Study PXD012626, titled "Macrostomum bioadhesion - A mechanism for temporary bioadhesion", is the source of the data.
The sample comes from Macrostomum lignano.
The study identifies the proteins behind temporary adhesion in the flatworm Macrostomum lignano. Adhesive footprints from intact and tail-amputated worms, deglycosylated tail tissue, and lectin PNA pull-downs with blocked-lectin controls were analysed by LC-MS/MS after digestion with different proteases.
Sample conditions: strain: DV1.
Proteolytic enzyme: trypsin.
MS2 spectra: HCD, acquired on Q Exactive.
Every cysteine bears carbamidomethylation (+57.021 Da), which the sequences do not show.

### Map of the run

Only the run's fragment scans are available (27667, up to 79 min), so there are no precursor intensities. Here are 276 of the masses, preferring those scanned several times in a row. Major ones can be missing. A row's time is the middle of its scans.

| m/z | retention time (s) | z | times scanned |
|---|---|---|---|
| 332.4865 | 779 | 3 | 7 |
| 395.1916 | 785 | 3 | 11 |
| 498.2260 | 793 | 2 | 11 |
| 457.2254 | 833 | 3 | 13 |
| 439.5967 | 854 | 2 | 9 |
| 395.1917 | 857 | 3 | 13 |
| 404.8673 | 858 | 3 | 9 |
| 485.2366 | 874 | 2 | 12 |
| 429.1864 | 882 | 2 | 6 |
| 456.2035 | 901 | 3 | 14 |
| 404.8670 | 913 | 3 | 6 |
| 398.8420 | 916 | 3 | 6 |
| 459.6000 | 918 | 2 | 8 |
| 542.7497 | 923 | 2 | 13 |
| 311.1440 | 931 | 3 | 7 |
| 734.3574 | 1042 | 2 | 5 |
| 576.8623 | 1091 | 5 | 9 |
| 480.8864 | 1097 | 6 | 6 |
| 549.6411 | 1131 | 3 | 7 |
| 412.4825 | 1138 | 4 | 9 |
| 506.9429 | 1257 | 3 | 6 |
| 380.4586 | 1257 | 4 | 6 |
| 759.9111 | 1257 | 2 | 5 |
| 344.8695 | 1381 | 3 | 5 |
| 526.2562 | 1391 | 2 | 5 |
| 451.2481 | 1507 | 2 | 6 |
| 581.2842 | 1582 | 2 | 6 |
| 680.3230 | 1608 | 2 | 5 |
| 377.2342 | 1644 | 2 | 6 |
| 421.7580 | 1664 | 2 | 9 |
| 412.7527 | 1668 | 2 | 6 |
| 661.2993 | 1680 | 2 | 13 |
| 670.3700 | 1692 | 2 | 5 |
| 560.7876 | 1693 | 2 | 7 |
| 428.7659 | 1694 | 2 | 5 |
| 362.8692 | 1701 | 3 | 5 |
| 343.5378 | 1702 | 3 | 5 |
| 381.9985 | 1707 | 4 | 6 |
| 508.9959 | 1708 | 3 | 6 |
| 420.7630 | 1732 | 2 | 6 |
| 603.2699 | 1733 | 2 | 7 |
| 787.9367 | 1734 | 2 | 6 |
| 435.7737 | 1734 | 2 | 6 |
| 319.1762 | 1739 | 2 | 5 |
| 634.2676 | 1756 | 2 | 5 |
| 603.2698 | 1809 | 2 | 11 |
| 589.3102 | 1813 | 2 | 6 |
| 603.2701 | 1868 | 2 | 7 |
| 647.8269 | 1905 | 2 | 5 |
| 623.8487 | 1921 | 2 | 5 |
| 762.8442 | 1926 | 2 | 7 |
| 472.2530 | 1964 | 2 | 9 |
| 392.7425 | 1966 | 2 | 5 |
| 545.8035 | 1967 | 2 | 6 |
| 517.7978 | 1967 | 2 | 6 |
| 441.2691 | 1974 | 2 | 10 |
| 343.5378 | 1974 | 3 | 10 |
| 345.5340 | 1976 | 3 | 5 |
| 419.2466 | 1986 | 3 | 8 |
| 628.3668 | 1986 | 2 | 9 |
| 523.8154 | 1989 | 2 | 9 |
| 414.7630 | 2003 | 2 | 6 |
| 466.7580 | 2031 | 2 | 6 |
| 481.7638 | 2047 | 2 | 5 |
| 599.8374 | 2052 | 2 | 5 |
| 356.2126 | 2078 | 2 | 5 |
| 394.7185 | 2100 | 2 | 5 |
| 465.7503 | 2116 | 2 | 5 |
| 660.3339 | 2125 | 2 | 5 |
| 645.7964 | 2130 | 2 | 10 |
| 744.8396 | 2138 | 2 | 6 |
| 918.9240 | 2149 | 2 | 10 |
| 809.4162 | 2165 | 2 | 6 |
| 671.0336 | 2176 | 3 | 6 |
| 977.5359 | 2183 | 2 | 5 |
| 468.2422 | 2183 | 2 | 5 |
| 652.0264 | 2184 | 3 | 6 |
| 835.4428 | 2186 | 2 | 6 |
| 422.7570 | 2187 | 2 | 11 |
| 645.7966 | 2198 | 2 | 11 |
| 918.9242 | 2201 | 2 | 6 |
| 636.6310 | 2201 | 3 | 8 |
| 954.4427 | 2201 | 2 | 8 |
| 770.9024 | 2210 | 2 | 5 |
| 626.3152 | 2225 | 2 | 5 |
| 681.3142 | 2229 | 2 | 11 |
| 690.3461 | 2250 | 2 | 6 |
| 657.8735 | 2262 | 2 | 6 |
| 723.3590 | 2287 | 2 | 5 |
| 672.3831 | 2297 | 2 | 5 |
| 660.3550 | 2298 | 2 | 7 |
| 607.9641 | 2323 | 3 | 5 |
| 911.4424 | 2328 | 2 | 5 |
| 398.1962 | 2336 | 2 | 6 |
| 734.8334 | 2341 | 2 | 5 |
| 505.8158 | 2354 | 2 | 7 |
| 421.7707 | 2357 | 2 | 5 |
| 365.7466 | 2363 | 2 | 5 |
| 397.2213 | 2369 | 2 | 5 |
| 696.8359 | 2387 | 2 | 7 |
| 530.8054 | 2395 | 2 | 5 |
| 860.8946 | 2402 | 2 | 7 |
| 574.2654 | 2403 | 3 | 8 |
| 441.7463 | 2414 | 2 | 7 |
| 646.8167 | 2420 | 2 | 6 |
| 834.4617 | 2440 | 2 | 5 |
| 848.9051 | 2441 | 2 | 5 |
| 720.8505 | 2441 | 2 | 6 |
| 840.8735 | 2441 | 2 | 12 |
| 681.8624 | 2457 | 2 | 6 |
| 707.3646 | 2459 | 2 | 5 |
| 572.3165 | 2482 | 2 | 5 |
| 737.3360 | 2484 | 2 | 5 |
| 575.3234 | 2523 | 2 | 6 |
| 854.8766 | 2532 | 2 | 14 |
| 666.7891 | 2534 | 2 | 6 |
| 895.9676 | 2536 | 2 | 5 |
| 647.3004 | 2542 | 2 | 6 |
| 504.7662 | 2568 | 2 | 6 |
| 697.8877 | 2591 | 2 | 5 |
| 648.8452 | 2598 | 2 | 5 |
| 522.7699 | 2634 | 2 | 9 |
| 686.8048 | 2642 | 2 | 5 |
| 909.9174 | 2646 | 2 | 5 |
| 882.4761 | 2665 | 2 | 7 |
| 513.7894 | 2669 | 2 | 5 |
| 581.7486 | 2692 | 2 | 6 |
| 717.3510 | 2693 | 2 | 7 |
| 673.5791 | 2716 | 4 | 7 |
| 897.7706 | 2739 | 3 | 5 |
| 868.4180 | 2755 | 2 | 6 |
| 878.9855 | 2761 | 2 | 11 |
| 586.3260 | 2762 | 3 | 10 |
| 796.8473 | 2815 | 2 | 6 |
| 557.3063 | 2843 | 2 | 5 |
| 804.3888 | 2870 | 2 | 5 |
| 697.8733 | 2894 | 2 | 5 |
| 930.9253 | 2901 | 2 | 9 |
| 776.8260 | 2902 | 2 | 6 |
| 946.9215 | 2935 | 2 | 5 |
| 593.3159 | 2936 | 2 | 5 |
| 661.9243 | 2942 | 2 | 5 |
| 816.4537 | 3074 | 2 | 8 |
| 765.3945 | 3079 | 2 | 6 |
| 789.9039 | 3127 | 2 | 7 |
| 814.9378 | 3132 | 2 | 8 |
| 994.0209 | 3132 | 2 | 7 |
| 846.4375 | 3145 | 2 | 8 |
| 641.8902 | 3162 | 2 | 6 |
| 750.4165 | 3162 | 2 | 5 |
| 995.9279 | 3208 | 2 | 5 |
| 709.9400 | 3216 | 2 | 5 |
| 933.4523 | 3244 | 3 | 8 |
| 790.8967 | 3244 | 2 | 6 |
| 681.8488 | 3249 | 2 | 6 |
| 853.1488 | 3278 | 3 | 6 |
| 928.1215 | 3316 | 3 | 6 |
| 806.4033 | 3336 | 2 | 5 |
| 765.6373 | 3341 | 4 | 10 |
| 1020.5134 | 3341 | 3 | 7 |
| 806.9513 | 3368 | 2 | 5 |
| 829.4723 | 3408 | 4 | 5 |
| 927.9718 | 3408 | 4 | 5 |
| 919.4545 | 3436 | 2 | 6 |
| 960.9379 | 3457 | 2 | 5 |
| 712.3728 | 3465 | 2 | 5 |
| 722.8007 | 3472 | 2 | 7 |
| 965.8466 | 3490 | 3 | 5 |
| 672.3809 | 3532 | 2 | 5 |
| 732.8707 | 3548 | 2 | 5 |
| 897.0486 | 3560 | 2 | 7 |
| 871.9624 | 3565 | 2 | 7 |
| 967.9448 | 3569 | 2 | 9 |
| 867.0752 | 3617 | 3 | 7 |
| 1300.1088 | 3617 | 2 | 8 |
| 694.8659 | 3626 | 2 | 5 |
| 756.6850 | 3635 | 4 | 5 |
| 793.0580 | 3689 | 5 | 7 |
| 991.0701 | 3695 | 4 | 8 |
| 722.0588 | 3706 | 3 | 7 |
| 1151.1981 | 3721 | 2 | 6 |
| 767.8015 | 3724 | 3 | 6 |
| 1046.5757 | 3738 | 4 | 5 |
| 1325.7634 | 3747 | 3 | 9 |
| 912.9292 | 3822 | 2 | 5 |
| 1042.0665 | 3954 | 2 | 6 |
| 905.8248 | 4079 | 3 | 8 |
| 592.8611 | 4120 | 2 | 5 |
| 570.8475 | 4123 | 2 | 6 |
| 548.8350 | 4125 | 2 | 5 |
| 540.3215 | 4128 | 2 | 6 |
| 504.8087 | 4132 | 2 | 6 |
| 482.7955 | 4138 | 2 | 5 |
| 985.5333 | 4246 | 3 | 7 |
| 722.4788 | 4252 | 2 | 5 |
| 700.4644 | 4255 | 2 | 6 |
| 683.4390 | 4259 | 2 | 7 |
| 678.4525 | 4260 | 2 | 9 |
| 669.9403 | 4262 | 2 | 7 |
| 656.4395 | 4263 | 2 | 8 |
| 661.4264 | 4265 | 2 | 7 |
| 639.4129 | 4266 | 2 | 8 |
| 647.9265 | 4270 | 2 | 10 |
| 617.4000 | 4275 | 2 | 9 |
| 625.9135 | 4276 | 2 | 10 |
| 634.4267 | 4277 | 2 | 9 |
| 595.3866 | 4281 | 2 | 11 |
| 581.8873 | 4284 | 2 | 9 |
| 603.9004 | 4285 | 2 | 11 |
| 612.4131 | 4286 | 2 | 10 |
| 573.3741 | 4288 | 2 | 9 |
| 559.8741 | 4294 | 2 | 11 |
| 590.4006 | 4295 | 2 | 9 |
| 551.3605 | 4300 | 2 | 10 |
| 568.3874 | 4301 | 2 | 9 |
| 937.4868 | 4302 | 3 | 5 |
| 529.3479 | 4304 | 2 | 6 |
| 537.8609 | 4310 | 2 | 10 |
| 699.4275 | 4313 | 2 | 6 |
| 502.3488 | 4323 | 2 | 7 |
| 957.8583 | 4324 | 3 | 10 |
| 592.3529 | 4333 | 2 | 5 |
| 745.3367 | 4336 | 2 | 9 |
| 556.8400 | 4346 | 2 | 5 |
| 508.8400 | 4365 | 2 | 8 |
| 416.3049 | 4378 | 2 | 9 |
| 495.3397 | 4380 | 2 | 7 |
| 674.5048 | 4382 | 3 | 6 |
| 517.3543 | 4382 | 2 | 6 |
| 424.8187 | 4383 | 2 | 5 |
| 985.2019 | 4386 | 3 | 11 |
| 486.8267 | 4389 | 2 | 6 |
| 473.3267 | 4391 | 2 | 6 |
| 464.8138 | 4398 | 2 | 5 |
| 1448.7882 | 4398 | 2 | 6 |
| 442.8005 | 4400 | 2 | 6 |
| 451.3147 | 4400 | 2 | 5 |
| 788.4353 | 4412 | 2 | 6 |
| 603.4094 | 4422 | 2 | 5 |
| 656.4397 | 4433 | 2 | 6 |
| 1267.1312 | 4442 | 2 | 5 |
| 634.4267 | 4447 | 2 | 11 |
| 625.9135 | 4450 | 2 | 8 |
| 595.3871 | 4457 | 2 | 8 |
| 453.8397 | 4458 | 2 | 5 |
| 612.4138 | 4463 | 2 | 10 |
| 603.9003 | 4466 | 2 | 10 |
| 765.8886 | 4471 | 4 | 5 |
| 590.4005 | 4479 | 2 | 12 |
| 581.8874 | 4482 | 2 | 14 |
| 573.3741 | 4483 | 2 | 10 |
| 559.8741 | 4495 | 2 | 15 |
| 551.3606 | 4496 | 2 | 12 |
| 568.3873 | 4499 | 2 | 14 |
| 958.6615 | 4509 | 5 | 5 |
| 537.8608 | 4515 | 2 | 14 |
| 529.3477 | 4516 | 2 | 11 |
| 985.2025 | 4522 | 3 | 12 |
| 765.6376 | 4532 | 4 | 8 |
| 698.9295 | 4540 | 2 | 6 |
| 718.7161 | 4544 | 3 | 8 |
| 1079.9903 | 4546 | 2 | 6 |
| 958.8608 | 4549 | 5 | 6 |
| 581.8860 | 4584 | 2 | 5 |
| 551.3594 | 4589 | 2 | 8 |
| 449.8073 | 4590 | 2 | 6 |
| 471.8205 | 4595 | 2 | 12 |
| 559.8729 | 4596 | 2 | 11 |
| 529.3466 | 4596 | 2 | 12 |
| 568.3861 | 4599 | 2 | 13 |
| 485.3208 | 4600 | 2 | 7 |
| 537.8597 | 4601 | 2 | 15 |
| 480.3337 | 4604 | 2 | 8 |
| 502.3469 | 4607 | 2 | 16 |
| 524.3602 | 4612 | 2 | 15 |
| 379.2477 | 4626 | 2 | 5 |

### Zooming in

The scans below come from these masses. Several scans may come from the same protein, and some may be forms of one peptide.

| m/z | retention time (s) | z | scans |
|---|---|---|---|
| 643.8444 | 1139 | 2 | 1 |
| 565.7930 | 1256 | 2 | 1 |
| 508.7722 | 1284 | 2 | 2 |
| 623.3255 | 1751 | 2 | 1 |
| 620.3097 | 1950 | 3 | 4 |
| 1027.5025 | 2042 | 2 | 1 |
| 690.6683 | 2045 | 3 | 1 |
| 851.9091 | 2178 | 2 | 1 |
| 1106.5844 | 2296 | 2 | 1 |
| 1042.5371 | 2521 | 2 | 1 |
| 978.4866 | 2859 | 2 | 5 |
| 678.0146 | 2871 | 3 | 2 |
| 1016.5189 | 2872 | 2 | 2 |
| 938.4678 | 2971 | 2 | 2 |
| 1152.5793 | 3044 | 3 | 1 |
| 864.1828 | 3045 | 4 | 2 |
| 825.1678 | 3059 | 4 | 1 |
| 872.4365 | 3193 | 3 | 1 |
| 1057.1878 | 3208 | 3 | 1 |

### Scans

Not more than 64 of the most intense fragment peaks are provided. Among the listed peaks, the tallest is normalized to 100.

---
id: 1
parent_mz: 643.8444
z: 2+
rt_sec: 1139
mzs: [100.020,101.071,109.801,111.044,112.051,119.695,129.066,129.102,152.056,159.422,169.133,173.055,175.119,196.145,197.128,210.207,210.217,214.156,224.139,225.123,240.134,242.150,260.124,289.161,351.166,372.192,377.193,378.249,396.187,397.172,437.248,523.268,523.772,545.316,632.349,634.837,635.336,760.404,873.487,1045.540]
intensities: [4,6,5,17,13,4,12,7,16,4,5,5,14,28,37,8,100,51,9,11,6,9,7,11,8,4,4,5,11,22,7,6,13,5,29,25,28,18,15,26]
Plausible peptides:
- QIGDLQSQKNR [99%]
From: Paramyosin (A0A1I8JI03)
Peak identities: a(1) 101.071, internal GD 173.055, y(1) 175.119, a(2) 214.156, b(2)-H2O 224.139, b(2)-NH3 225.123, b(2) 242.150, y(2) 289.161, y(6)-NH3²⁺ 372.192, b(4)-H2O 396.187, b(4)-NH3 397.172, y(7)²⁺ 437.248, y(9)²⁺ 523.268, y(4) 545.316, y(5) 632.349, precursor-H2O²⁺ 634.837, precursor-NH3²⁺ 635.336, y(6) 760.404, y(7) 873.487, y(9) 1045.540

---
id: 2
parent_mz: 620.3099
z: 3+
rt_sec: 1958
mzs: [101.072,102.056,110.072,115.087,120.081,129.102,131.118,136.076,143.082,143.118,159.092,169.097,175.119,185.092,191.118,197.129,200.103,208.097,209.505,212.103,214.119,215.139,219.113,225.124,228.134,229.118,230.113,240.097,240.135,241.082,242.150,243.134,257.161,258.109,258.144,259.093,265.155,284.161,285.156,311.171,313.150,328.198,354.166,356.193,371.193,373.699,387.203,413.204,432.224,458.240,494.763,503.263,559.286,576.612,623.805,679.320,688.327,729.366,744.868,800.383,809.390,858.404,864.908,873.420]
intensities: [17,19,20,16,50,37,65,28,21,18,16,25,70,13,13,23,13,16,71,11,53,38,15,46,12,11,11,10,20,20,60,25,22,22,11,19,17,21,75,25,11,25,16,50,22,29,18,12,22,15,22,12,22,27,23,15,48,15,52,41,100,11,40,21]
Plausible peptides:
- IQELEEELESERQAR [60%]
- IQELEEELETERQGR [40%]
More than one sequence is compatible with the scan.
From: Paramyosin (A0A1I8JI03), if the peptide is right
Peak identities (best match): imm(Q) 101.072, imm(E) 102.056, y(1) 175.119, b(2)-NH3 225.124, b(2) 242.150, b(3)-NH3 354.166, b(3) 371.193, y(6)²⁺ 373.699, y(8)²⁺ 494.763, y(9)²⁺ 559.286, y(10)²⁺ 623.805, y(11)-H2O²⁺ 679.320, y(11)²⁺ 688.327, y(6)-NH3 729.366, y(12)²⁺ 744.868, y(13)-H2O²⁺ 800.383, y(13)²⁺ 809.390, y(7)-NH3 858.404, y(14)-NH3²⁺ 864.908, y(14)²⁺ 873.420

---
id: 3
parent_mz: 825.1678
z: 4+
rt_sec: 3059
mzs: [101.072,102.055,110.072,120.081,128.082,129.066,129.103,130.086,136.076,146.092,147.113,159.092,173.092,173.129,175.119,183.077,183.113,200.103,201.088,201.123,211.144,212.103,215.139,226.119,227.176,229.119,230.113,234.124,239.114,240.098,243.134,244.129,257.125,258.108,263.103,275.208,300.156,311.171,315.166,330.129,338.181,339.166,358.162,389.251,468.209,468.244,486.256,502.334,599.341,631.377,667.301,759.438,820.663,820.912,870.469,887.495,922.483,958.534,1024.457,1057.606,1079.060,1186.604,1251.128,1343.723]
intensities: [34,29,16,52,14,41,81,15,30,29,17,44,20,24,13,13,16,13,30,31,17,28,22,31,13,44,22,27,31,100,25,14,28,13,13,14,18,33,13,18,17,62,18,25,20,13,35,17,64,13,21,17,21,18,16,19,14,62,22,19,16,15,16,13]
Plausible peptides:
- QQVEAELEDVADKLEEQGGATVAQQELNKK [90%]
From: Paramyosin (A0A1I8JI03)
Peak identities: a(1) 101.072, imm(E) 102.055, y(1)-H2O 129.103, y(1)-NH3 130.086, y(1) 147.113, internal GAT-H2O 212.103, internal GAT 230.113, b(2)-H2O 239.114, b(2)-NH3 240.098, b(2) 257.125, y(2) 275.208, internal VEA 300.156, internal ADK 315.166, internal EAE 330.129, b(3)-H2O 338.181, b(3)-NH3 339.166, internal LED 358.162, y(3) 389.251, b(4)-NH3 468.209, internal DKLE 486.256, y(4) 502.334, y(5) 631.377, b(6)-H2O 667.301, y(6) 759.438, precursor-H2O⁴⁺ 820.663, precursor-NH3⁴⁺ 820.912, y(7)-NH3 870.469, y(7) 887.495, y(8) 958.534, b(9)-H2O 1024.457, y(9) 1057.606, y(20)²⁺ 1079.060, y(13) 1343.723

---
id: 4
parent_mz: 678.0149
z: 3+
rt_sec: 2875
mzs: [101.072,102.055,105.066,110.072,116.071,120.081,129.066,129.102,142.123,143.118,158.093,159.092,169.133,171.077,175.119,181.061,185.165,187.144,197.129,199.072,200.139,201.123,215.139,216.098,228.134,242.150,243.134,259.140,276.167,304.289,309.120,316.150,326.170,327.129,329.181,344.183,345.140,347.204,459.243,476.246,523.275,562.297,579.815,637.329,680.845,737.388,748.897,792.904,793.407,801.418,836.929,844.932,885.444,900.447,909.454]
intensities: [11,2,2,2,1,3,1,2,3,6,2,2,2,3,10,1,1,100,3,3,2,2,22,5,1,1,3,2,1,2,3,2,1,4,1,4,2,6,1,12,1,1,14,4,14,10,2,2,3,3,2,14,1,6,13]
Plausible peptides:
- TLESQLSDLQGRLDEATR [99%]
From: Paramyosin (A0A1I8JI03)
Peak identities: imm(Q) 101.072, imm(E) 102.055, y(1)-NH3 158.093, y(1) 175.119, a(2) 187.144, b(2)-H2O 197.129, internal LS 201.123, b(2) 215.139, internal SQ 216.098, internal QL 242.150, internal LE 243.134, y(2)-NH3 259.140, y(2) 276.167, internal LSD 316.150, b(3)-H2O 326.170, internal ESQ-H2O 327.129, internal SQL 329.181, b(3) 344.183, internal ESQ 345.140, y(3) 347.204, y(8)²⁺ 459.243, y(4) 476.246, y(9)²⁺ 523.275, y(10)²⁺ 579.815, y(11)²⁺ 637.329, y(12)²⁺ 680.845, y(13)²⁺ 737.388, y(14)-NH3²⁺ 792.904, y(14)-NH3²⁺+i 793.407, y(14)²⁺ 801.418, y(15)²⁺ 844.932, y(8)-NH3 900.447, y(16)²⁺ 909.454

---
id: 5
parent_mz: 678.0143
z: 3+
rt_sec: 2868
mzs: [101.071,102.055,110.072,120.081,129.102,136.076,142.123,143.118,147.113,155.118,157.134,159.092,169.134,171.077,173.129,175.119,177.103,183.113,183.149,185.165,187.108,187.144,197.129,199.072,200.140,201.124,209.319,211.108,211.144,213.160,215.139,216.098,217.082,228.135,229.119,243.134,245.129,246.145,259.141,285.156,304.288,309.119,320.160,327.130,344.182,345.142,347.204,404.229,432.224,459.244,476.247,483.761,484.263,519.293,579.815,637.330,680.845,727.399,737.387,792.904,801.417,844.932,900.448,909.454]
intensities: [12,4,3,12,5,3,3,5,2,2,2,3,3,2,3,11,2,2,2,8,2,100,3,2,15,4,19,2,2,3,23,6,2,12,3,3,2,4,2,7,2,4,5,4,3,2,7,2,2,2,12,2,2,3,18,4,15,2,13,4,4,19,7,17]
Same precursor as scan 4 and at about the same time. Recurring here: that scan's y(8)²⁺, y(10)²⁺, y(11)²⁺, y(12)²⁺, y(13)²⁺, y(14)²⁺, y(15)²⁺ and y(16)²⁺.
Plausible peptides:
- TLESQLSDLQGRLDEATR [99%]
From: Paramyosin (A0A1I8JI03)
Peak identities: imm(Q) 101.071, imm(E) 102.055, internal LS-CO 173.129, y(1) 175.119, internal LS-H2O 183.113, a(2) 187.144, b(2)-H2O 197.129, internal ES-H2O 199.072, internal LS 201.124, b(2) 215.139, internal SQ 216.098, internal ES 217.082, internal DL 229.119, internal LE 243.134, y(2)-NH3 259.141, internal ESQ-H2O 327.130, b(3) 344.182, internal ESQ 345.142, y(3) 347.204, y(8)²⁺ 459.244, y(4) 476.247, y(10)²⁺ 579.815, y(11)²⁺ 637.330, y(12)²⁺ 680.845, y(13)²⁺ 737.387, y(14)-NH3²⁺ 792.904, y(14)²⁺ 801.417, y(15)²⁺ 844.932, y(8)-NH3 900.448, y(16)²⁺ 909.454

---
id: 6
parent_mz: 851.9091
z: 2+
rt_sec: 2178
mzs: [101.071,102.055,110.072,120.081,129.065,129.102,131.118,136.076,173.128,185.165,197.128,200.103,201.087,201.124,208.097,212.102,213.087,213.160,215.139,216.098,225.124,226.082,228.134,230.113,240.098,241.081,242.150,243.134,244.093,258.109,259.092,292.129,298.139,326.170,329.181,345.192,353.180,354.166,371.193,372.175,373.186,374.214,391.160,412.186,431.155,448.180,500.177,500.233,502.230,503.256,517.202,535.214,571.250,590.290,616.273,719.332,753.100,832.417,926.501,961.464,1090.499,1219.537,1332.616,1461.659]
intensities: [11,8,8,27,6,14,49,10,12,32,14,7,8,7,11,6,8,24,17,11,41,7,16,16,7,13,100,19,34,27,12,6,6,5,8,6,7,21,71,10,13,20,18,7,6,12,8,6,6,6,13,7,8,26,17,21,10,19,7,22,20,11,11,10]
Plausible peptides:
- IQELEEELESERQA [99%]
From: Paramyosin (A0A1I8JI03)
Peak identities: imm(Q) 101.071, imm(E) 102.055, y(2)-H2O 200.103, y(2)-NH3 201.087, internal EL-CO 215.139, b(2)-NH3 225.124, internal QE-CO 230.113, internal QE-H2O 240.098, internal EE-H2O 241.081, b(2) 242.150, internal EL 243.134, internal QE 258.109, internal EE 259.092, b(3)-H2O 353.180, b(3)-NH3 354.166, b(3) 371.193, internal ELE 372.175, internal SER 373.186, y(3) 374.214, internal QELE 500.233, y(4) 503.256, y(5) 590.290, y(6) 719.332, y(7) 832.417, y(8) 961.464, y(9) 1090.499, y(10) 1219.537, y(11) 1332.616, y(12) 1461.659

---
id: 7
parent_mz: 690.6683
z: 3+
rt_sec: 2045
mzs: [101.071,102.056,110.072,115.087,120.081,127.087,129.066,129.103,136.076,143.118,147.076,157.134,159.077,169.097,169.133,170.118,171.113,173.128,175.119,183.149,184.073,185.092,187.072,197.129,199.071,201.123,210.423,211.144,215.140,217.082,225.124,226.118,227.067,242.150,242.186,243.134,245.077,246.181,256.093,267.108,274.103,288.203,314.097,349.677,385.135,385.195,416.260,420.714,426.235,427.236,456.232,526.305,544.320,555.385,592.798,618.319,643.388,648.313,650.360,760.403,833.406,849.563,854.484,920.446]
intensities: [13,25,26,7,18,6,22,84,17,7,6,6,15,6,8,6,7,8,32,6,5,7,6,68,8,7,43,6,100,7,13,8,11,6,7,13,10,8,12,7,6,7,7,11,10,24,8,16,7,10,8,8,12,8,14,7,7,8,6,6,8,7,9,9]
Plausible peptides:
- EIEDSALQHEQM(ox)VQQLR [90%]
From: Paramyosin (A0A1I8JI03)
Peak identities: imm(Q) 101.071, a(1) 102.056, imm(H) 110.072, y(1) 175.119, a(2) 215.140, b(2)-H2O 225.124, b(2) 243.134, internal DSA-H2O 256.093, internal DSA 274.103, y(2) 288.203, y(3) 416.260, y(4) 544.320, y(9)²⁺ 592.798, y(5) 643.388, y(10)-NH3²⁺ 648.313, y(7)-CH4SO 854.484

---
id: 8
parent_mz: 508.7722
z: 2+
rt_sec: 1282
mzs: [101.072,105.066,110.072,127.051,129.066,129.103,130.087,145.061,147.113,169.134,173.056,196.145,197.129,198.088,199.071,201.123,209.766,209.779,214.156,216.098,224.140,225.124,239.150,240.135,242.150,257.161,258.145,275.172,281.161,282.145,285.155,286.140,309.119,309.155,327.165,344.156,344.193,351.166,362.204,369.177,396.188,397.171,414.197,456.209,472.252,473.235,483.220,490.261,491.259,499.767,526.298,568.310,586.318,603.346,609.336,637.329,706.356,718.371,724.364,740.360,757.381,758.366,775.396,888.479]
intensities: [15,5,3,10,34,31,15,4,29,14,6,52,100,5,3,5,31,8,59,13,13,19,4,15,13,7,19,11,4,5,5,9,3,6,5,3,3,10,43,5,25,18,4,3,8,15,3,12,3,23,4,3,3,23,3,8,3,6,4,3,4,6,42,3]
Compared with scan 1, this peptide measures about 270.14 Da lighter. Recurring here: scan 1's b(2). Shifted by that mass: scan 1's y(4) to 275.172 (y(2) here), y(5) to 362.204 (y(3) here), y(6) to 490.261 (y(4) here), y(7) to 603.346 (y(5) here), y(9) to 775.396 (y(7) here).
Plausible peptides:
- QIGDLQSQK [99%]
From: Paramyosin (A0A1I8JI03)
Peak identities: a(1) 101.072, y(1)-H2O 129.103, y(1)-NH3 130.087, internal GD-CO 145.061, y(1) 147.113, internal GD 173.056, internal QS-H2O 198.088, a(2) 214.156, internal QS 216.098, b(2)-H2O 224.140, b(2)-NH3 225.124, b(2) 242.150, y(2)-H2O 257.161, y(2)-NH3 258.145, y(2) 275.172, b(3)-H2O 281.161, b(3)-NH3 282.145, internal IGD 286.140, internal QSQ 344.156, y(3)-H2O 344.193, y(3) 362.204, b(4)-H2O 396.188, b(4)-NH3 397.171, b(4) 414.197, y(4)-H2O 472.252, y(4)-NH3 473.235, y(4) 490.261, precursor-H2O²⁺ 499.767, y(5)-NH3 586.318, y(5) 603.346, b(6)-H2O 637.329, y(6) 718.371, b(7)-H2O 724.364, y(7)-H2O 757.381, y(7)-NH3 758.366, y(7) 775.396, y(8) 888.479

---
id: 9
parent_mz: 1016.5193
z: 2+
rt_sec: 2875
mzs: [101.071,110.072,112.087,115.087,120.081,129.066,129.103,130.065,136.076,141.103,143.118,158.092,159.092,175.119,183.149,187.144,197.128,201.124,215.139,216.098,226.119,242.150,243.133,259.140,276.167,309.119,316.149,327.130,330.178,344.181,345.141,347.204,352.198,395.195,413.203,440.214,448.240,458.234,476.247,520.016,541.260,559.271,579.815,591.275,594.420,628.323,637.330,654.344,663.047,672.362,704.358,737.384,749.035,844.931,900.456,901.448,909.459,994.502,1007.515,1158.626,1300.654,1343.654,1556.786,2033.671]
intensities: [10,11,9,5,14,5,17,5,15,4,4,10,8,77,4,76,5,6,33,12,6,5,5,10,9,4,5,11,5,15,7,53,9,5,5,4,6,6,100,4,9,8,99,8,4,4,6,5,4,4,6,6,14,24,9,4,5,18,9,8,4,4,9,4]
Same neutral mass as scan 4, in a different charge state and at about the same time. Recurring here: that scan's y(2), y(3), y(4), y(10)²⁺, y(11)²⁺, y(13)²⁺, y(15)²⁺ and y(16)²⁺.
Plausible peptides:
- TLESQLSDLQGRLDEATR [99%]
From: Paramyosin (A0A1I8JI03)
Peak identities: imm(Q) 101.071, imm(R-NH3) 112.087, y(1)-NH3 158.092, y(1) 175.119, a(2) 187.144, b(2)-H2O 197.128, internal LS 201.124, b(2) 215.139, internal SQ 216.098, internal QL 242.150, internal LE 243.133, y(2)-NH3 259.140, y(2) 276.167, internal LSD 316.149, internal ESQ-H2O 327.130, y(3)-NH3 330.178, b(3) 344.181, internal ESQ 345.141, y(3) 347.204, b(4)-H2O 413.203, y(4)-H2O 458.234, y(4) 476.247, b(5)-H2O 541.260, b(5) 559.271, y(10)²⁺ 579.815, y(5) 591.275, y(11)-H2O²⁺ 628.323, y(11)²⁺ 637.330, b(6)-H2O 654.344, b(6) 672.362, y(6) 704.358, y(13)²⁺ 737.384, y(15)²⁺ 844.931, y(8)-NH3 900.456, y(16)²⁺ 909.459, precursor-H2O²⁺ 1007.515, y(10) 1158.626, y(12)-NH3 1343.654, b(14) 1556.786

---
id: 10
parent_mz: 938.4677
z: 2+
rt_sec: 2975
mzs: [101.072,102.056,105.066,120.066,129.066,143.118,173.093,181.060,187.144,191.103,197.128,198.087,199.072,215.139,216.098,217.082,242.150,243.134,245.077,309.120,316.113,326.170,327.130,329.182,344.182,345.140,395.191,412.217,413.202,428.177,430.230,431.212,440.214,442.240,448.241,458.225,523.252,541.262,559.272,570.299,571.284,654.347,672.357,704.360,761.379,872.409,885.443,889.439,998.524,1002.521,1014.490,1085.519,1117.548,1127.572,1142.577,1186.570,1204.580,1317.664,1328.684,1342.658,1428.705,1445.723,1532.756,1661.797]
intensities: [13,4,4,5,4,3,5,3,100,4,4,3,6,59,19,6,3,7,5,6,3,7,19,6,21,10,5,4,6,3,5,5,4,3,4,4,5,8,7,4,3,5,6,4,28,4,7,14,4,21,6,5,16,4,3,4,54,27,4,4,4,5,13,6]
Relative to scan 5, the neutral mass is about 156.10 Da lighter. The peaks in common include scan 5's b(2) and b(3). Moved by the same mass: that scan's y(3) to 191.103 (y(2) here).
Plausible peptides:
- TLESQLSDLQGRLDEAT [99%]
From: Paramyosin (A0A1I8JI03)
Peak identities: imm(Q) 101.072, y(1)-H2O 102.056, y(1) 120.066, y(2)-H2O 173.093, a(2) 187.144, y(2) 191.103, b(2)-H2O 197.128, internal SQ-H2O 198.087, internal ES-H2O 199.072, b(2) 215.139, internal SQ 216.098, internal ES 217.082, internal QL 242.150, internal LE 243.134, internal DE 245.077, internal DEA 316.113, b(3)-H2O 326.170, internal ESQ-H2O 327.130, internal SQL 329.182, b(3) 344.182, internal ESQ 345.140, b(4)-H2O 413.202, b(4) 431.212, internal GRLD 442.240, internal LESQ 458.225, b(5)-H2O 541.262, b(5) 559.272, b(6)-H2O 654.347, b(6) 672.357, y(6) 704.360, y(7) 761.379, y(8)-NH3 872.409, y(8) 889.439, y(9) 1002.521, y(10) 1117.548, y(11)-H2O 1186.570, y(11) 1204.580, y(12) 1317.664, b(12) 1328.684, y(13)-NH3 1428.705, y(13) 1445.723, y(14) 1532.756, y(15) 1661.797

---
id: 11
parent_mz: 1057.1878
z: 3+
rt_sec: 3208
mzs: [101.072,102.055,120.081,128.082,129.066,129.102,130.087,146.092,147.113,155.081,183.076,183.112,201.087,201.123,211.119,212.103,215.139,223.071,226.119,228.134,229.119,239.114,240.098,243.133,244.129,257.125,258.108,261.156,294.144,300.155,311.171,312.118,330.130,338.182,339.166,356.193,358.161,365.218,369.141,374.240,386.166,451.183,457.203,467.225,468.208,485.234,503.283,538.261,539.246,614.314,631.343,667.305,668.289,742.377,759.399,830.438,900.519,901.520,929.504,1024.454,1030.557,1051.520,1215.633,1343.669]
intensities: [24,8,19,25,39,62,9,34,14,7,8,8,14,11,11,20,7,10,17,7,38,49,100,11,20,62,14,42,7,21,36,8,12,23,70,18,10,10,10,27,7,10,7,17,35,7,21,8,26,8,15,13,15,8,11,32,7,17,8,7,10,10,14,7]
Against scan 3, the neutral mass is about 128.10 Da lighter. Shared peaks include that scan's b(2) and y(1). Moved by the same mass: scan 3's y(3) to 261.156 (y(2) here), y(4) to 374.240 (y(3) here), y(5) to 503.283 (y(4) here), y(6) to 631.343 (y(5) here), y(7) to 759.399 (y(6) here).
Plausible peptides:
- QQVEAELEDVADKLEEQGGATVAQQELNK [99%]
From: Paramyosin (A0A1I8JI03)
Peak identities: a(1) 101.072, imm(E) 102.055, internal GA 129.066, y(1)-H2O 129.102, y(1)-NH3 130.087, y(1) 147.113, internal EA-H2O 183.076, internal TV-H2O 183.112, internal EA 201.087, internal TV 201.123, internal EL-CO 215.139, internal QV 228.134, internal VE 229.119, b(2)-H2O 239.114, b(2)-NH3 240.098, internal EL 243.133, y(2)-NH3 244.129, b(2) 257.125, internal EQ 258.108, y(2) 261.156, internal VEA 300.155, internal EAE-H2O 312.118, internal EAE 330.130, b(3)-H2O 338.182, b(3)-NH3 339.166, b(3) 356.193, internal LED 358.161, y(3) 374.240, internal QQE 386.166, internal AQQE 457.203, b(4)-H2O 467.225, b(4)-NH3 468.208, b(4) 485.234, y(4) 503.283, b(5)-H2O 538.261, b(5)-NH3 539.246, y(5)-NH3 614.314, y(5) 631.343, b(6)-H2O 667.305, b(6)-NH3 668.289, y(6)-NH3 742.377, y(6) 759.399, y(7) 830.438, y(8) 929.504, b(9)-H2O 1024.454, y(9) 1030.557, precursor-NH3³⁺ 1051.520, y(12) 1215.633

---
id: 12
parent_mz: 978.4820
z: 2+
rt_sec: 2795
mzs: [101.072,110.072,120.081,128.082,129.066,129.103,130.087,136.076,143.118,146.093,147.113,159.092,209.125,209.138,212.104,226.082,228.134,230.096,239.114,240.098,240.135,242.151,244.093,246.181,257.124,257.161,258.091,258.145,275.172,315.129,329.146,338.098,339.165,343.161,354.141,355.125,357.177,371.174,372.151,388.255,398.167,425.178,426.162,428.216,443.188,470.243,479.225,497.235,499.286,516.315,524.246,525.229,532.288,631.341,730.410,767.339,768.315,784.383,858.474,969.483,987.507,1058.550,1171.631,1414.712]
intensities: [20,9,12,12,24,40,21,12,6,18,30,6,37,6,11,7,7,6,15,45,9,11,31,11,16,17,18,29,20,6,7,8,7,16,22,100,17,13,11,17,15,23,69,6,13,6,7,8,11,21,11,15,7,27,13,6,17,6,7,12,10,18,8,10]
Plausible peptides:
- QQDAVNELAEQVDQLQK [90%]
From: Paramyosin (A0A1I8JI03)
Peak identities: a(1) 101.072, y(1)-H2O 129.103, y(1)-NH3 130.087, y(1) 147.113, internal QV 228.134, b(2)-H2O 239.114, b(2)-NH3 240.098, internal QL 242.151, internal QD 244.093, b(2) 257.124, y(2)-H2O 257.161, y(2)-NH3 258.145, y(2) 275.172, internal QDA 315.129, internal AEQ 329.146, internal NEL-H2O 339.165, internal VNE 343.161, b(3)-H2O 354.141, b(3)-NH3 355.125, internal NEL 357.177, b(3) 372.151, y(3) 388.255, b(4)-H2O 425.178, b(4)-NH3 426.162, internal NELA 428.216, b(4) 443.188, y(4)-NH3 499.286, y(4) 516.315, b(5)-H2O 524.246, b(5)-NH3 525.229, y(5) 631.341, y(6) 730.410, b(7)-H2O 767.339, b(7)-NH3 768.315, y(7) 858.474, y(8) 987.507, y(9) 1058.550, y(10) 1171.631, y(12) 1414.712

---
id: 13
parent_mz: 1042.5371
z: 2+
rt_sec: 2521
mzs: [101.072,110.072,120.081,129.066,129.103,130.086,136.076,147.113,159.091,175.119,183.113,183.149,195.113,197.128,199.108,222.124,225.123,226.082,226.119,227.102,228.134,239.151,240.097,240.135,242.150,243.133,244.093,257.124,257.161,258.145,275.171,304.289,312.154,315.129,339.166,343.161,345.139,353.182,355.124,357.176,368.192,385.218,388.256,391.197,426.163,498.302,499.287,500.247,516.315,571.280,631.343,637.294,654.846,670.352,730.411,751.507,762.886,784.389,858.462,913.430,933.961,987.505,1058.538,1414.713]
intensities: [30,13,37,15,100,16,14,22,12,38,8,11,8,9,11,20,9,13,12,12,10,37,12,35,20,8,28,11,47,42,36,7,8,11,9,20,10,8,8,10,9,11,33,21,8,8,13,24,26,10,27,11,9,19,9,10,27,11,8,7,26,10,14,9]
Against scan 12, the neutral mass is about 128.11 Da heavier. Shared peaks include that scan's y(3), y(4), y(5), y(6), y(7), y(8), y(9) and y(12).
Plausible peptides:
- KQQDAVNELAEQVDQLQK [99%]
From: Paramyosin (A0A1I8JI03)
Peak identities: imm(Q) 101.072, y(1)-H2O 129.103, y(1)-NH3 130.086, y(1) 147.113, internal EL-H2O 225.123, internal QV 228.134, b(2)-H2O 239.151, b(2)-NH3 240.135, internal QL 242.150, internal EL 243.133, internal QD 244.093, internal QQ 257.124, b(2) 257.161, y(2)-NH3 258.145, y(2) 275.171, internal QDA 315.129, internal NEL-H2O 339.166, internal VNE 343.161, internal NEL 357.176, b(3)-NH3 368.192, b(3) 385.218, y(3) 388.256, y(4)-H2O 498.302, y(4)-NH3 499.287, b(4) 500.247, y(4) 516.315, b(5) 571.280, y(5) 631.343, b(6) 670.352, y(6) 730.411, b(7) 784.389, y(7) 858.462, b(8) 913.430, y(8) 987.505, y(9) 1058.538, y(12) 1414.713

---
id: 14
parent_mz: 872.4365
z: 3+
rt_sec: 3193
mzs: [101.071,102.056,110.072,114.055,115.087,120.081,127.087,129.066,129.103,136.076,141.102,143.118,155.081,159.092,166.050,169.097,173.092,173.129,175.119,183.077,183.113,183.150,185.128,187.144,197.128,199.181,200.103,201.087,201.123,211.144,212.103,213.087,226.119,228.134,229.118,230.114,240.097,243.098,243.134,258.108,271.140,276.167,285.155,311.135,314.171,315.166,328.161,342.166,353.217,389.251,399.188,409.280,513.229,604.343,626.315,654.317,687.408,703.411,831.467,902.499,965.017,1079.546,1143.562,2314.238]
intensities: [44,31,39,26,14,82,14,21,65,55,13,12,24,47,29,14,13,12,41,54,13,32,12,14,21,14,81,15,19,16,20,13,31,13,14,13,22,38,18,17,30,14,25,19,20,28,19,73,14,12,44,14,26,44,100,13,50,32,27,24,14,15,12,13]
Plausible peptides:
- AQQEGGDLGRQLEEAEAQVSQLTR picked at isotope +2 [90%]
From: Paramyosin (A0A1I8JI03)
Peak identities: imm(Q) 101.071, imm(E) 102.056, y(1) 175.119, b(2)-NH3 183.077, b(2) 200.103, y(2) 276.167, b(3)-NH3 311.135, internal QVS 315.166, b(3) 328.161, y(3) 389.251, y(5) 604.343, y(6) 703.411, y(7) 831.467, y(8) 902.499, y(21)²⁺ 1143.562

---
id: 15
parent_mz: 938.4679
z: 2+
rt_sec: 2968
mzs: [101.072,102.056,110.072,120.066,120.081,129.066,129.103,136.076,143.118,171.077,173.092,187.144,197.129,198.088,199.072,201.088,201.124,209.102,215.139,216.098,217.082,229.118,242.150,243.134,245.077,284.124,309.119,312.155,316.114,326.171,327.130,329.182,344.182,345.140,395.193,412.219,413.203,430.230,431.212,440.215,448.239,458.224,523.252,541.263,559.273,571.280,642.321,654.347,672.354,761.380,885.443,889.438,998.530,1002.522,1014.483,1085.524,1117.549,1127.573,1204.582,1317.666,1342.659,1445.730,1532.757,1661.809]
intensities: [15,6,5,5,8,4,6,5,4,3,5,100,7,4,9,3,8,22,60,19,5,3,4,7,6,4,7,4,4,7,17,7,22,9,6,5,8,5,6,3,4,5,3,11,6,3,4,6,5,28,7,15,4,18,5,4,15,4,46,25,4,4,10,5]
Same precursor as scan 10 and at about the same time. The peaks in common include that scan's y(8), y(9), y(10), y(11), y(12), y(13), y(14) and y(15).
Plausible peptides:
- TLESQLSDLQGRLDEAT [99%]
From: Paramyosin (A0A1I8JI03)
Peak identities: imm(Q) 101.072, y(1)-H2O 102.056, y(1) 120.066, y(2)-H2O 173.092, a(2) 187.144, b(2)-H2O 197.129, internal SQ-H2O 198.088, internal ES-H2O 199.072, internal EA 201.088, internal LS 201.124, b(2) 215.139, internal SQ 216.098, internal ES 217.082, internal DL 229.118, internal QL 242.150, internal LE 243.134, internal DE 245.077, internal DEA 316.114, b(3)-H2O 326.171, internal ESQ-H2O 327.130, internal SQL 329.182, b(3) 344.182, internal ESQ 345.140, b(4)-H2O 413.203, b(4) 431.212, internal LESQ 458.224, b(5)-H2O 541.263, b(5) 559.273, b(6)-H2O 654.347, b(6) 672.354, y(7) 761.380, y(8) 889.438, y(9) 1002.522, y(10) 1117.549, y(11) 1204.582, y(12) 1317.666, y(13) 1445.730, y(14) 1532.757, y(15) 1661.809

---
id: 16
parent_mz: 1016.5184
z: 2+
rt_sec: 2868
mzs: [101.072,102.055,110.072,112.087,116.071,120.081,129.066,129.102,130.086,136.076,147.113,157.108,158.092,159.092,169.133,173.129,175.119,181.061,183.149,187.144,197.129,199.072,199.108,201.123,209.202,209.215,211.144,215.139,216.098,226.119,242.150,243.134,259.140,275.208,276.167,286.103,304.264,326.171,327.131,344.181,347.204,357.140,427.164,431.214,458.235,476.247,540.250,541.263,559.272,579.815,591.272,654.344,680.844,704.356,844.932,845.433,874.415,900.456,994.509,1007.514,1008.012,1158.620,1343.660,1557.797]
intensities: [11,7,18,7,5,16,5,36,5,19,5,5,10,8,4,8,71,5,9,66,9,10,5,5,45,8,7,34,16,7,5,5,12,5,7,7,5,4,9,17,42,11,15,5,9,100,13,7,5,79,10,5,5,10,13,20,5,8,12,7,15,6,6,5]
Same neutral mass as scan 4, at another charge and at about the same time. Recurring here: scan 4's b(3), y(1), y(2), y(3), y(4), y(10)²⁺, y(12)²⁺ and y(15)²⁺.
Plausible peptides:
- TLESQLSDLQGRLDEATR [99%]
From: Paramyosin (A0A1I8JI03)
Peak identities: imm(Q) 101.072, imm(E) 102.055, imm(R-NH3) 112.087, y(1)-H2O 157.108, y(1)-NH3 158.092, internal LS-CO 173.129, y(1) 175.119, a(2) 187.144, b(2)-H2O 197.129, internal LS 201.123, b(2) 215.139, internal SQ 216.098, internal QL 242.150, internal LE 243.134, y(2)-NH3 259.140, y(2) 276.167, b(3)-H2O 326.171, b(3) 344.181, y(3) 347.204, b(4) 431.214, y(4)-H2O 458.235, y(4) 476.247, b(5)-H2O 541.263, b(5) 559.272, y(10)²⁺ 579.815, y(5) 591.272, b(6)-H2O 654.344, y(12)²⁺ 680.844, y(6) 704.356, y(15)²⁺ 844.932, y(15)²⁺+i 845.433, b(8) 874.415, y(8)-NH3 900.456, precursor-H2O²⁺ 1007.514, precursor-NH3²⁺ 1008.012, y(10) 1158.620, y(12)-NH3 1343.660

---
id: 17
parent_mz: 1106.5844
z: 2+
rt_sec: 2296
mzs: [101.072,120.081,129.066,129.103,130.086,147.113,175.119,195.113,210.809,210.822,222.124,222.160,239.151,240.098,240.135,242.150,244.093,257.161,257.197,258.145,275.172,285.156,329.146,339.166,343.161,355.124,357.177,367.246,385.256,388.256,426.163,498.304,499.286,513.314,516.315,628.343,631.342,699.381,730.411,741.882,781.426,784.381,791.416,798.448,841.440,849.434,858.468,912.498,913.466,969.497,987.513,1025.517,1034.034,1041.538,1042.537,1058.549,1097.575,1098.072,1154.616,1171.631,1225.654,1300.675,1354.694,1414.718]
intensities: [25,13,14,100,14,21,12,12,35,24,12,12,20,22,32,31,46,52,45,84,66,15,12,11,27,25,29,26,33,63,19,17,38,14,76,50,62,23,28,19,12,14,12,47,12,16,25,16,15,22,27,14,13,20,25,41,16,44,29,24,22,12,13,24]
Compared with scan 13, this peptide measures about 128.09 Da heavier. Recurring here: scan 13's y(3), y(4), y(5), y(6), y(7), y(8), y(9) and y(12). Shifted by that mass: that scan's b(2) to 385.256 (b(3) here), b(3) to 513.314 (b(4) here), b(4) to 628.343 (b(5) here), b(5) to 699.381 (b(6) here), b(6) to 798.448 (b(7) here).
Plausible peptides:
- KKQQDAVNELAEQVDQLQK [99%]
From: Paramyosin (A0A1I8JI03)
Peak identities: imm(Q) 101.072, y(1)-H2O 129.103, y(1)-NH3 130.086, y(1) 147.113, internal QL 242.150, internal QD 244.093, y(2)-H2O 257.161, b(2) 257.197, y(2)-NH3 258.145, y(2) 275.172, internal AVN 285.156, internal AEQ 329.146, internal NEL-H2O 339.166, internal VNE 343.161, internal NEL 357.177, b(3)-H2O 367.246, b(3) 385.256, y(3) 388.256, y(4)-H2O 498.304, y(4)-NH3 499.286, b(4) 513.314, y(4) 516.315, b(5) 628.343, y(5) 631.342, b(6) 699.381, y(6) 730.411, b(13)²⁺ 741.882, b(7)-NH3 781.426, b(14)²⁺ 791.416, b(7) 798.448, y(7)-NH3 841.440, y(7) 858.468, b(8) 912.498, b(17)²⁺ 969.497, y(8) 987.513, b(9) 1041.538, y(18)²⁺ 1042.537, y(9) 1058.549, precursor-H2O²⁺ 1097.575, precursor-NH3²⁺ 1098.072, b(10) 1154.616, y(10) 1171.631, b(11) 1225.654, y(11) 1300.675, b(12) 1354.694, y(12) 1414.718

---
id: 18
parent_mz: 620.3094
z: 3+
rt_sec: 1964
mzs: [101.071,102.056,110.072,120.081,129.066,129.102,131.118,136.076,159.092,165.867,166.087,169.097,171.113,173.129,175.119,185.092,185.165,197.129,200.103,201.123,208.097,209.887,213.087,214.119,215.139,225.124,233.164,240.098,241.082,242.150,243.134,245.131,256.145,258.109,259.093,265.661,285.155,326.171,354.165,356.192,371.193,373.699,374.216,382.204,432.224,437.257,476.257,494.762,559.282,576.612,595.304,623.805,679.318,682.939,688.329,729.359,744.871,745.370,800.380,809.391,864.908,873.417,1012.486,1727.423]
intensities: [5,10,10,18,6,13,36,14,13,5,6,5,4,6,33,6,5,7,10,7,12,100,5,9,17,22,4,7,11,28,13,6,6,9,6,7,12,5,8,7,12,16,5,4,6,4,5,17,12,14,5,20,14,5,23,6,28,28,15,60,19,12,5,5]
Plausible peptides:
- IQELEEELESERQAR [95%]
From: Paramyosin (A0A1I8JI03)
Peak identities: imm(Q) 101.071, imm(E) 102.056, y(1) 175.119, internal QA 200.103, internal EL-CO 215.139, b(2)-NH3 225.124, internal QE-H2O 240.098, internal EE-H2O 241.082, b(2) 242.150, internal EL 243.134, internal QE 258.109, internal EE 259.093, y(4)²⁺ 265.661, b(3)-NH3 354.165, b(3) 371.193, y(6)²⁺ 373.699, y(3) 374.216, y(8)²⁺ 494.762, y(9)²⁺ 559.282, b(5)-H2O 595.304, y(10)²⁺ 623.805, y(11)-H2O²⁺ 679.318, y(11)²⁺ 688.329, y(6)-NH3 729.359, y(12)²⁺ 744.871, y(12)²⁺+i 745.370, y(13)-H2O²⁺ 800.380, y(13)²⁺ 809.391, y(14)-NH3²⁺ 864.908, y(14)²⁺ 873.417

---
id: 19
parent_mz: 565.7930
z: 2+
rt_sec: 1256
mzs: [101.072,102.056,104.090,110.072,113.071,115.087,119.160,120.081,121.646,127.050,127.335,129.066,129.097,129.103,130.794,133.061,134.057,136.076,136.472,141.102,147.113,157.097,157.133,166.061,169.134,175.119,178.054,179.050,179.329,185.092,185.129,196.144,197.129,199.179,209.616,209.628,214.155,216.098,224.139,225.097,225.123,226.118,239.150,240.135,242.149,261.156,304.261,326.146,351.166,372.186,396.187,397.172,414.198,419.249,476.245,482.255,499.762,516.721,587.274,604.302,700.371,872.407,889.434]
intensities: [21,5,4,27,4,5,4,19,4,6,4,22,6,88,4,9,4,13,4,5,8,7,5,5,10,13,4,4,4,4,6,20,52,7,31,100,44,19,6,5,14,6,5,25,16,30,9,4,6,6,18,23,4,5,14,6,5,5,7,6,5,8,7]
Compared with scan 8, this peptide measures about 114.04 Da heavier. Shared peaks include that scan's b(2) and b(4). Shifted by that mass: that scan's y(1) to 261.156 (y(2) here), y(3) to 476.245 (y(4) here), y(4) to 604.302 (y(5) here), y(7) to 889.434 (y(8) here).
Plausible peptides:
- QIGDLQSQKN [99%]
From: Paramyosin (A0A1I8JI03)
Peak identities: a(1) 101.072, y(1) 133.061, a(2) 214.155, b(2)-H2O 224.139, b(2)-NH3 225.123, b(2) 242.149, y(2) 261.156, y(3)-NH3 372.186, b(4)-H2O 396.187, b(4)-NH3 397.172, b(4) 414.198, y(4) 476.245, b(9)²⁺ 499.762, y(5)-NH3 587.274, y(5) 604.302, y(8)-NH3 872.407, y(8) 889.434

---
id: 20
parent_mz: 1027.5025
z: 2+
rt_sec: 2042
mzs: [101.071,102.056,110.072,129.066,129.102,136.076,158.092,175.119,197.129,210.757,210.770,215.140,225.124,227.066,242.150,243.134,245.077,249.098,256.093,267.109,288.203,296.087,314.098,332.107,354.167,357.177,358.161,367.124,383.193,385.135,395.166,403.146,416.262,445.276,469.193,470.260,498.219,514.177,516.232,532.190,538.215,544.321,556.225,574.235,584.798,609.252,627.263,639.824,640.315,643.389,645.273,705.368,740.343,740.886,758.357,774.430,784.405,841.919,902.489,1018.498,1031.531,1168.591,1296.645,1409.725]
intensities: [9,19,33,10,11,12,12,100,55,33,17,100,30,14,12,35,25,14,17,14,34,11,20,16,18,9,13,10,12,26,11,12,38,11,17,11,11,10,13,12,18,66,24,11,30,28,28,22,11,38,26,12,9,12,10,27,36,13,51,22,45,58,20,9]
Compared with scan 7, the neutral mass is about 15.99 Da lighter. The peaks in common include scan 7's b(2), y(1), y(2), y(3), y(4) and y(5). Shifted by that mass, divided by the ion's charge: scan 7's y(9)²⁺ to 584.798.
Plausible peptides:
- EIEDSALQHEQMVQQLR [99%]
From: Paramyosin (A0A1I8JI03)
Peak identities: imm(Q) 101.071, a(1) 102.056, imm(H) 110.072, y(1)-NH3 158.092, y(1) 175.119, a(2) 215.140, b(2)-H2O 225.124, internal ED-H2O 227.066, internal LQ 242.150, b(2) 243.134, internal ED 245.077, internal HE-H2O 249.098, internal HE 267.109, y(2) 288.203, internal EDS-H2O 314.098, internal EDS 332.107, b(3)-H2O 354.167, internal IED 358.161, internal QHE 395.166, internal EDSA 403.146, y(3) 416.262, b(4)-H2O 469.193, y(4) 544.321, b(5)-H2O 556.225, b(5) 574.235, y(9)²⁺ 584.798, b(6)-H2O 627.263, y(10)-H2O²⁺ 639.824, y(10)-NH3²⁺ 640.315, y(5) 643.389, b(6) 645.273, y(11)²⁺ 705.368, b(7)-H2O 740.343, y(12)²⁺ 740.886, b(7) 758.357, y(6) 774.430, y(13)²⁺ 784.405, y(14)²⁺ 841.919, y(7) 902.489, precursor-H2O²⁺ 1018.498, y(8) 1031.531, y(9) 1168.591, y(10) 1296.645, y(11) 1409.725

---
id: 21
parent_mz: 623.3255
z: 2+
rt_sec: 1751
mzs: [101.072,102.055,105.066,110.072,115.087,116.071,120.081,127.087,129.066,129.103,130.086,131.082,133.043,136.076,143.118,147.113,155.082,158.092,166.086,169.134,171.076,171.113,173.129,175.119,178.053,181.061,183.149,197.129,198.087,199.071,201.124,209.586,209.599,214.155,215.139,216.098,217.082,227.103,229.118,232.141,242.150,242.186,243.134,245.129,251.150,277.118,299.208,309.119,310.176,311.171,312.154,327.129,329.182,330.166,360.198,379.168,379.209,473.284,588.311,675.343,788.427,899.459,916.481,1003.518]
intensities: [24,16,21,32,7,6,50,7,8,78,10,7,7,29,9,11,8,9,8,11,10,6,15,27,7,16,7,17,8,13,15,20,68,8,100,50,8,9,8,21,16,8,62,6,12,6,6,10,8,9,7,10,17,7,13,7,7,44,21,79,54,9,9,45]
Plausible peptides:
- LESQLSDLQGR [99%]
From: Paramyosin (A0A1I8JI03)
Peak identities: imm(Q) 101.072, imm(E) 102.055, y(1)-NH3 158.092, internal LS-CO 173.129, y(1) 175.119, internal SQ-H2O 198.087, internal ES-H2O 199.071, internal LS 201.124, internal QL-CO 214.155, a(2) 215.139, internal SQ 216.098, internal ES 217.082, internal DL 229.118, y(2) 232.141, internal QL 242.150, b(2) 243.134, internal SQL-H2O 311.171, b(3)-H2O 312.154, internal SQL 329.182, b(3) 330.166, y(3) 360.198, y(4) 473.284, y(5) 588.311, y(6) 675.343, y(7) 788.427, y(8)-NH3 899.459, y(8) 916.481, y(9) 1003.518

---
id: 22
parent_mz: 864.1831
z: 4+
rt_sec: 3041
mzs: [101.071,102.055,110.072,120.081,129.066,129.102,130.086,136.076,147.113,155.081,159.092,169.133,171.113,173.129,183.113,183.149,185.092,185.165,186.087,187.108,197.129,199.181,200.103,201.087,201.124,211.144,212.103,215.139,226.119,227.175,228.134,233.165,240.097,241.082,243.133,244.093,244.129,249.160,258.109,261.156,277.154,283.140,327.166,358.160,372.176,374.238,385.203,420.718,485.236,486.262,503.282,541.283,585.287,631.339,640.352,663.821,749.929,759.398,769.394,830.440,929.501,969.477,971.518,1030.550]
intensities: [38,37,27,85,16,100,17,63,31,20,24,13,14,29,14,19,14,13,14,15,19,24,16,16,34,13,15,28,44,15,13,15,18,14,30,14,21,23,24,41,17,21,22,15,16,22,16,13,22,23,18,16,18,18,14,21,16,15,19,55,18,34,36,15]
Relative to scan 11, the neutral mass is about 284.16 Da heavier. The peaks in common include that scan's y(2), y(3), y(4), y(5), y(6), y(7), y(8) and y(9). Shifted by that mass: scan 11's b(2) to 541.283 (b(4) here), b(3) to 640.352 (b(5) here), b(4) to 769.394 (b(6) here).
Plausible peptides:
- QRQQVEAELEDVADKLEEQGGATVAQQELNK [99%]
From: Paramyosin (A0A1I8JI03)
Peak identities: a(1) 101.071, imm(E) 102.055, y(1)-H2O 129.102, y(1)-NH3 130.086, y(1) 147.113, internal GGA 186.087, y(2)-NH3 244.129, y(2) 261.156, internal LED 358.160, internal ELE 372.176, y(3) 374.238, b(6)²⁺ 385.203, b(7)²⁺ 420.718, b(8)²⁺ 485.236, y(4)-NH3 486.262, y(4) 503.282, b(4) 541.283, y(5) 631.339, b(5) 640.352, b(11)²⁺ 663.821, y(6) 759.398, b(6) 769.394, y(7) 830.440, y(8) 929.501, b(8) 969.477, y(9) 1030.550

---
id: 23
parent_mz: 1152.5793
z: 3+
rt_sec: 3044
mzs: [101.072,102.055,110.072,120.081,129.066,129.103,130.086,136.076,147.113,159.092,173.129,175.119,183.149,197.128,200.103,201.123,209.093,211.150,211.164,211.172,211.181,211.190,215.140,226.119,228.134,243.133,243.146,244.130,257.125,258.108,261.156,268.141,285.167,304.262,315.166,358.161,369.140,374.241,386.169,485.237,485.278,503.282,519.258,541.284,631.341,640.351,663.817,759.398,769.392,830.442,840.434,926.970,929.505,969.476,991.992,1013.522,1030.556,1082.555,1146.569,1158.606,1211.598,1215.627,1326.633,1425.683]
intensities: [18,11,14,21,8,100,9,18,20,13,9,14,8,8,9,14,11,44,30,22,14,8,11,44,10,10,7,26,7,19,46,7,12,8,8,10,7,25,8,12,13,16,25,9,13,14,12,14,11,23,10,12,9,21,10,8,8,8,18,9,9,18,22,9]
Plausible peptides:
- QRQQVEAELEDVADKLEEQGGATVAQQELNK picked at isotope +2 [99%]
From: Paramyosin (A0A1I8JI03)
Peak identities: a(1) 101.072, imm(E) 102.055, internal GA 129.066, y(1)-H2O 129.103, y(1)-NH3 130.086, y(1) 147.113, internal TV-CO 173.129, internal AQ 200.103, internal TV 201.123, internal EL-CO 215.140, internal QV 228.134, internal EL 243.133, y(2)-H2O 243.146, y(2)-NH3 244.130, internal QQ 257.125, internal EQ 258.108, y(2) 261.156, b(2)-NH3 268.141, b(2) 285.167, internal ADK 315.166, internal LED 358.161, y(3) 374.241, internal QQE 386.169, b(8)²⁺ 485.237, y(4)-H2O 485.278, y(4) 503.282, b(4) 541.284, y(5) 631.341, b(5) 640.351, b(11)²⁺ 663.817, y(6) 759.398, b(6) 769.392, y(7) 830.442, b(7) 840.434, b(16)²⁺ 926.970, y(8) 929.505, b(8) 969.476, y(9)-NH3 1013.522, y(9) 1030.556, b(9) 1082.555, y(11) 1158.606, b(10) 1211.598, y(12) 1215.627, b(11) 1326.633, b(12) 1425.683

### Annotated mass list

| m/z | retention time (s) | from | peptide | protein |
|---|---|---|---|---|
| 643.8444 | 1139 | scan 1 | QIGDLQSQKNR | Paramyosin (A0A1I8JI03) |
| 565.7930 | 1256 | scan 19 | QIGDLQSQKN | Paramyosin (A0A1I8JI03) |
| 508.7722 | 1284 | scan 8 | QIGDLQSQK | Paramyosin (A0A1I8JI03) |
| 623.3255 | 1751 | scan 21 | LESQLSDLQGR | Paramyosin (A0A1I8JI03) |
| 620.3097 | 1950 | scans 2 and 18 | IQELEEELESERQAR | Paramyosin (A0A1I8JI03) |
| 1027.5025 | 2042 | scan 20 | EIEDSALQHEQMVQQLR | Paramyosin (A0A1I8JI03) |
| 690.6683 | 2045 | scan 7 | EIEDSALQHEQM(ox)VQQLR | Paramyosin (A0A1I8JI03) |
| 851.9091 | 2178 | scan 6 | IQELEEELESERQA | Paramyosin (A0A1I8JI03) |
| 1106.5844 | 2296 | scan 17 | KKQQDAVNELAEQVDQLQK | Paramyosin (A0A1I8JI03) |
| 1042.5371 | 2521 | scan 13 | KQQDAVNELAEQVDQLQK | Paramyosin (A0A1I8JI03) |
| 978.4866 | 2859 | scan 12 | QQDAVNELAEQVDQLQK | Paramyosin (A0A1I8JI03) |
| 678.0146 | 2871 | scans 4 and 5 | TLESQLSDLQGRLDEATR | Paramyosin (A0A1I8JI03) |
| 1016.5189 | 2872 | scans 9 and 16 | TLESQLSDLQGRLDEATR | Paramyosin (A0A1I8JI03) |
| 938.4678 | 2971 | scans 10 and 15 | TLESQLSDLQGRLDEAT | Paramyosin (A0A1I8JI03) |
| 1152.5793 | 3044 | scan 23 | QRQQVEAELEDVADKLEEQGGATVAQQELNK picked at isotope +2 | Paramyosin (A0A1I8JI03) |
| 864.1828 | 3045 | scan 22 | QRQQVEAELEDVADKLEEQGGATVAQQELNK | Paramyosin (A0A1I8JI03) |
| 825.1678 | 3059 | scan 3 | QQVEAELEDVADKLEEQGGATVAQQELNKK | Paramyosin (A0A1I8JI03) |
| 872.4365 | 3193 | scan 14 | AQQEGGDLGRQLEEAEAQVSQLTR picked at isotope +2 | Paramyosin (A0A1I8JI03) |
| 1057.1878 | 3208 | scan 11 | QQVEAELEDVADKLEEQGGATVAQQELNK | Paramyosin (A0A1I8JI03) |

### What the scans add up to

- Scans 1, 3, 4, 5, 6, 7, 8, 9, 10, 11, 12, 13, 14, 15, 16, 17, 18, 19, 20, 21, 22 and 23: 16 peptides of Paramyosin (A0A1I8JI03). These scans cover residues 1141-1155, 1161-1192, 1203-1238 and 1277-1329 of its 1988 residues. Scan 2 may belong here too.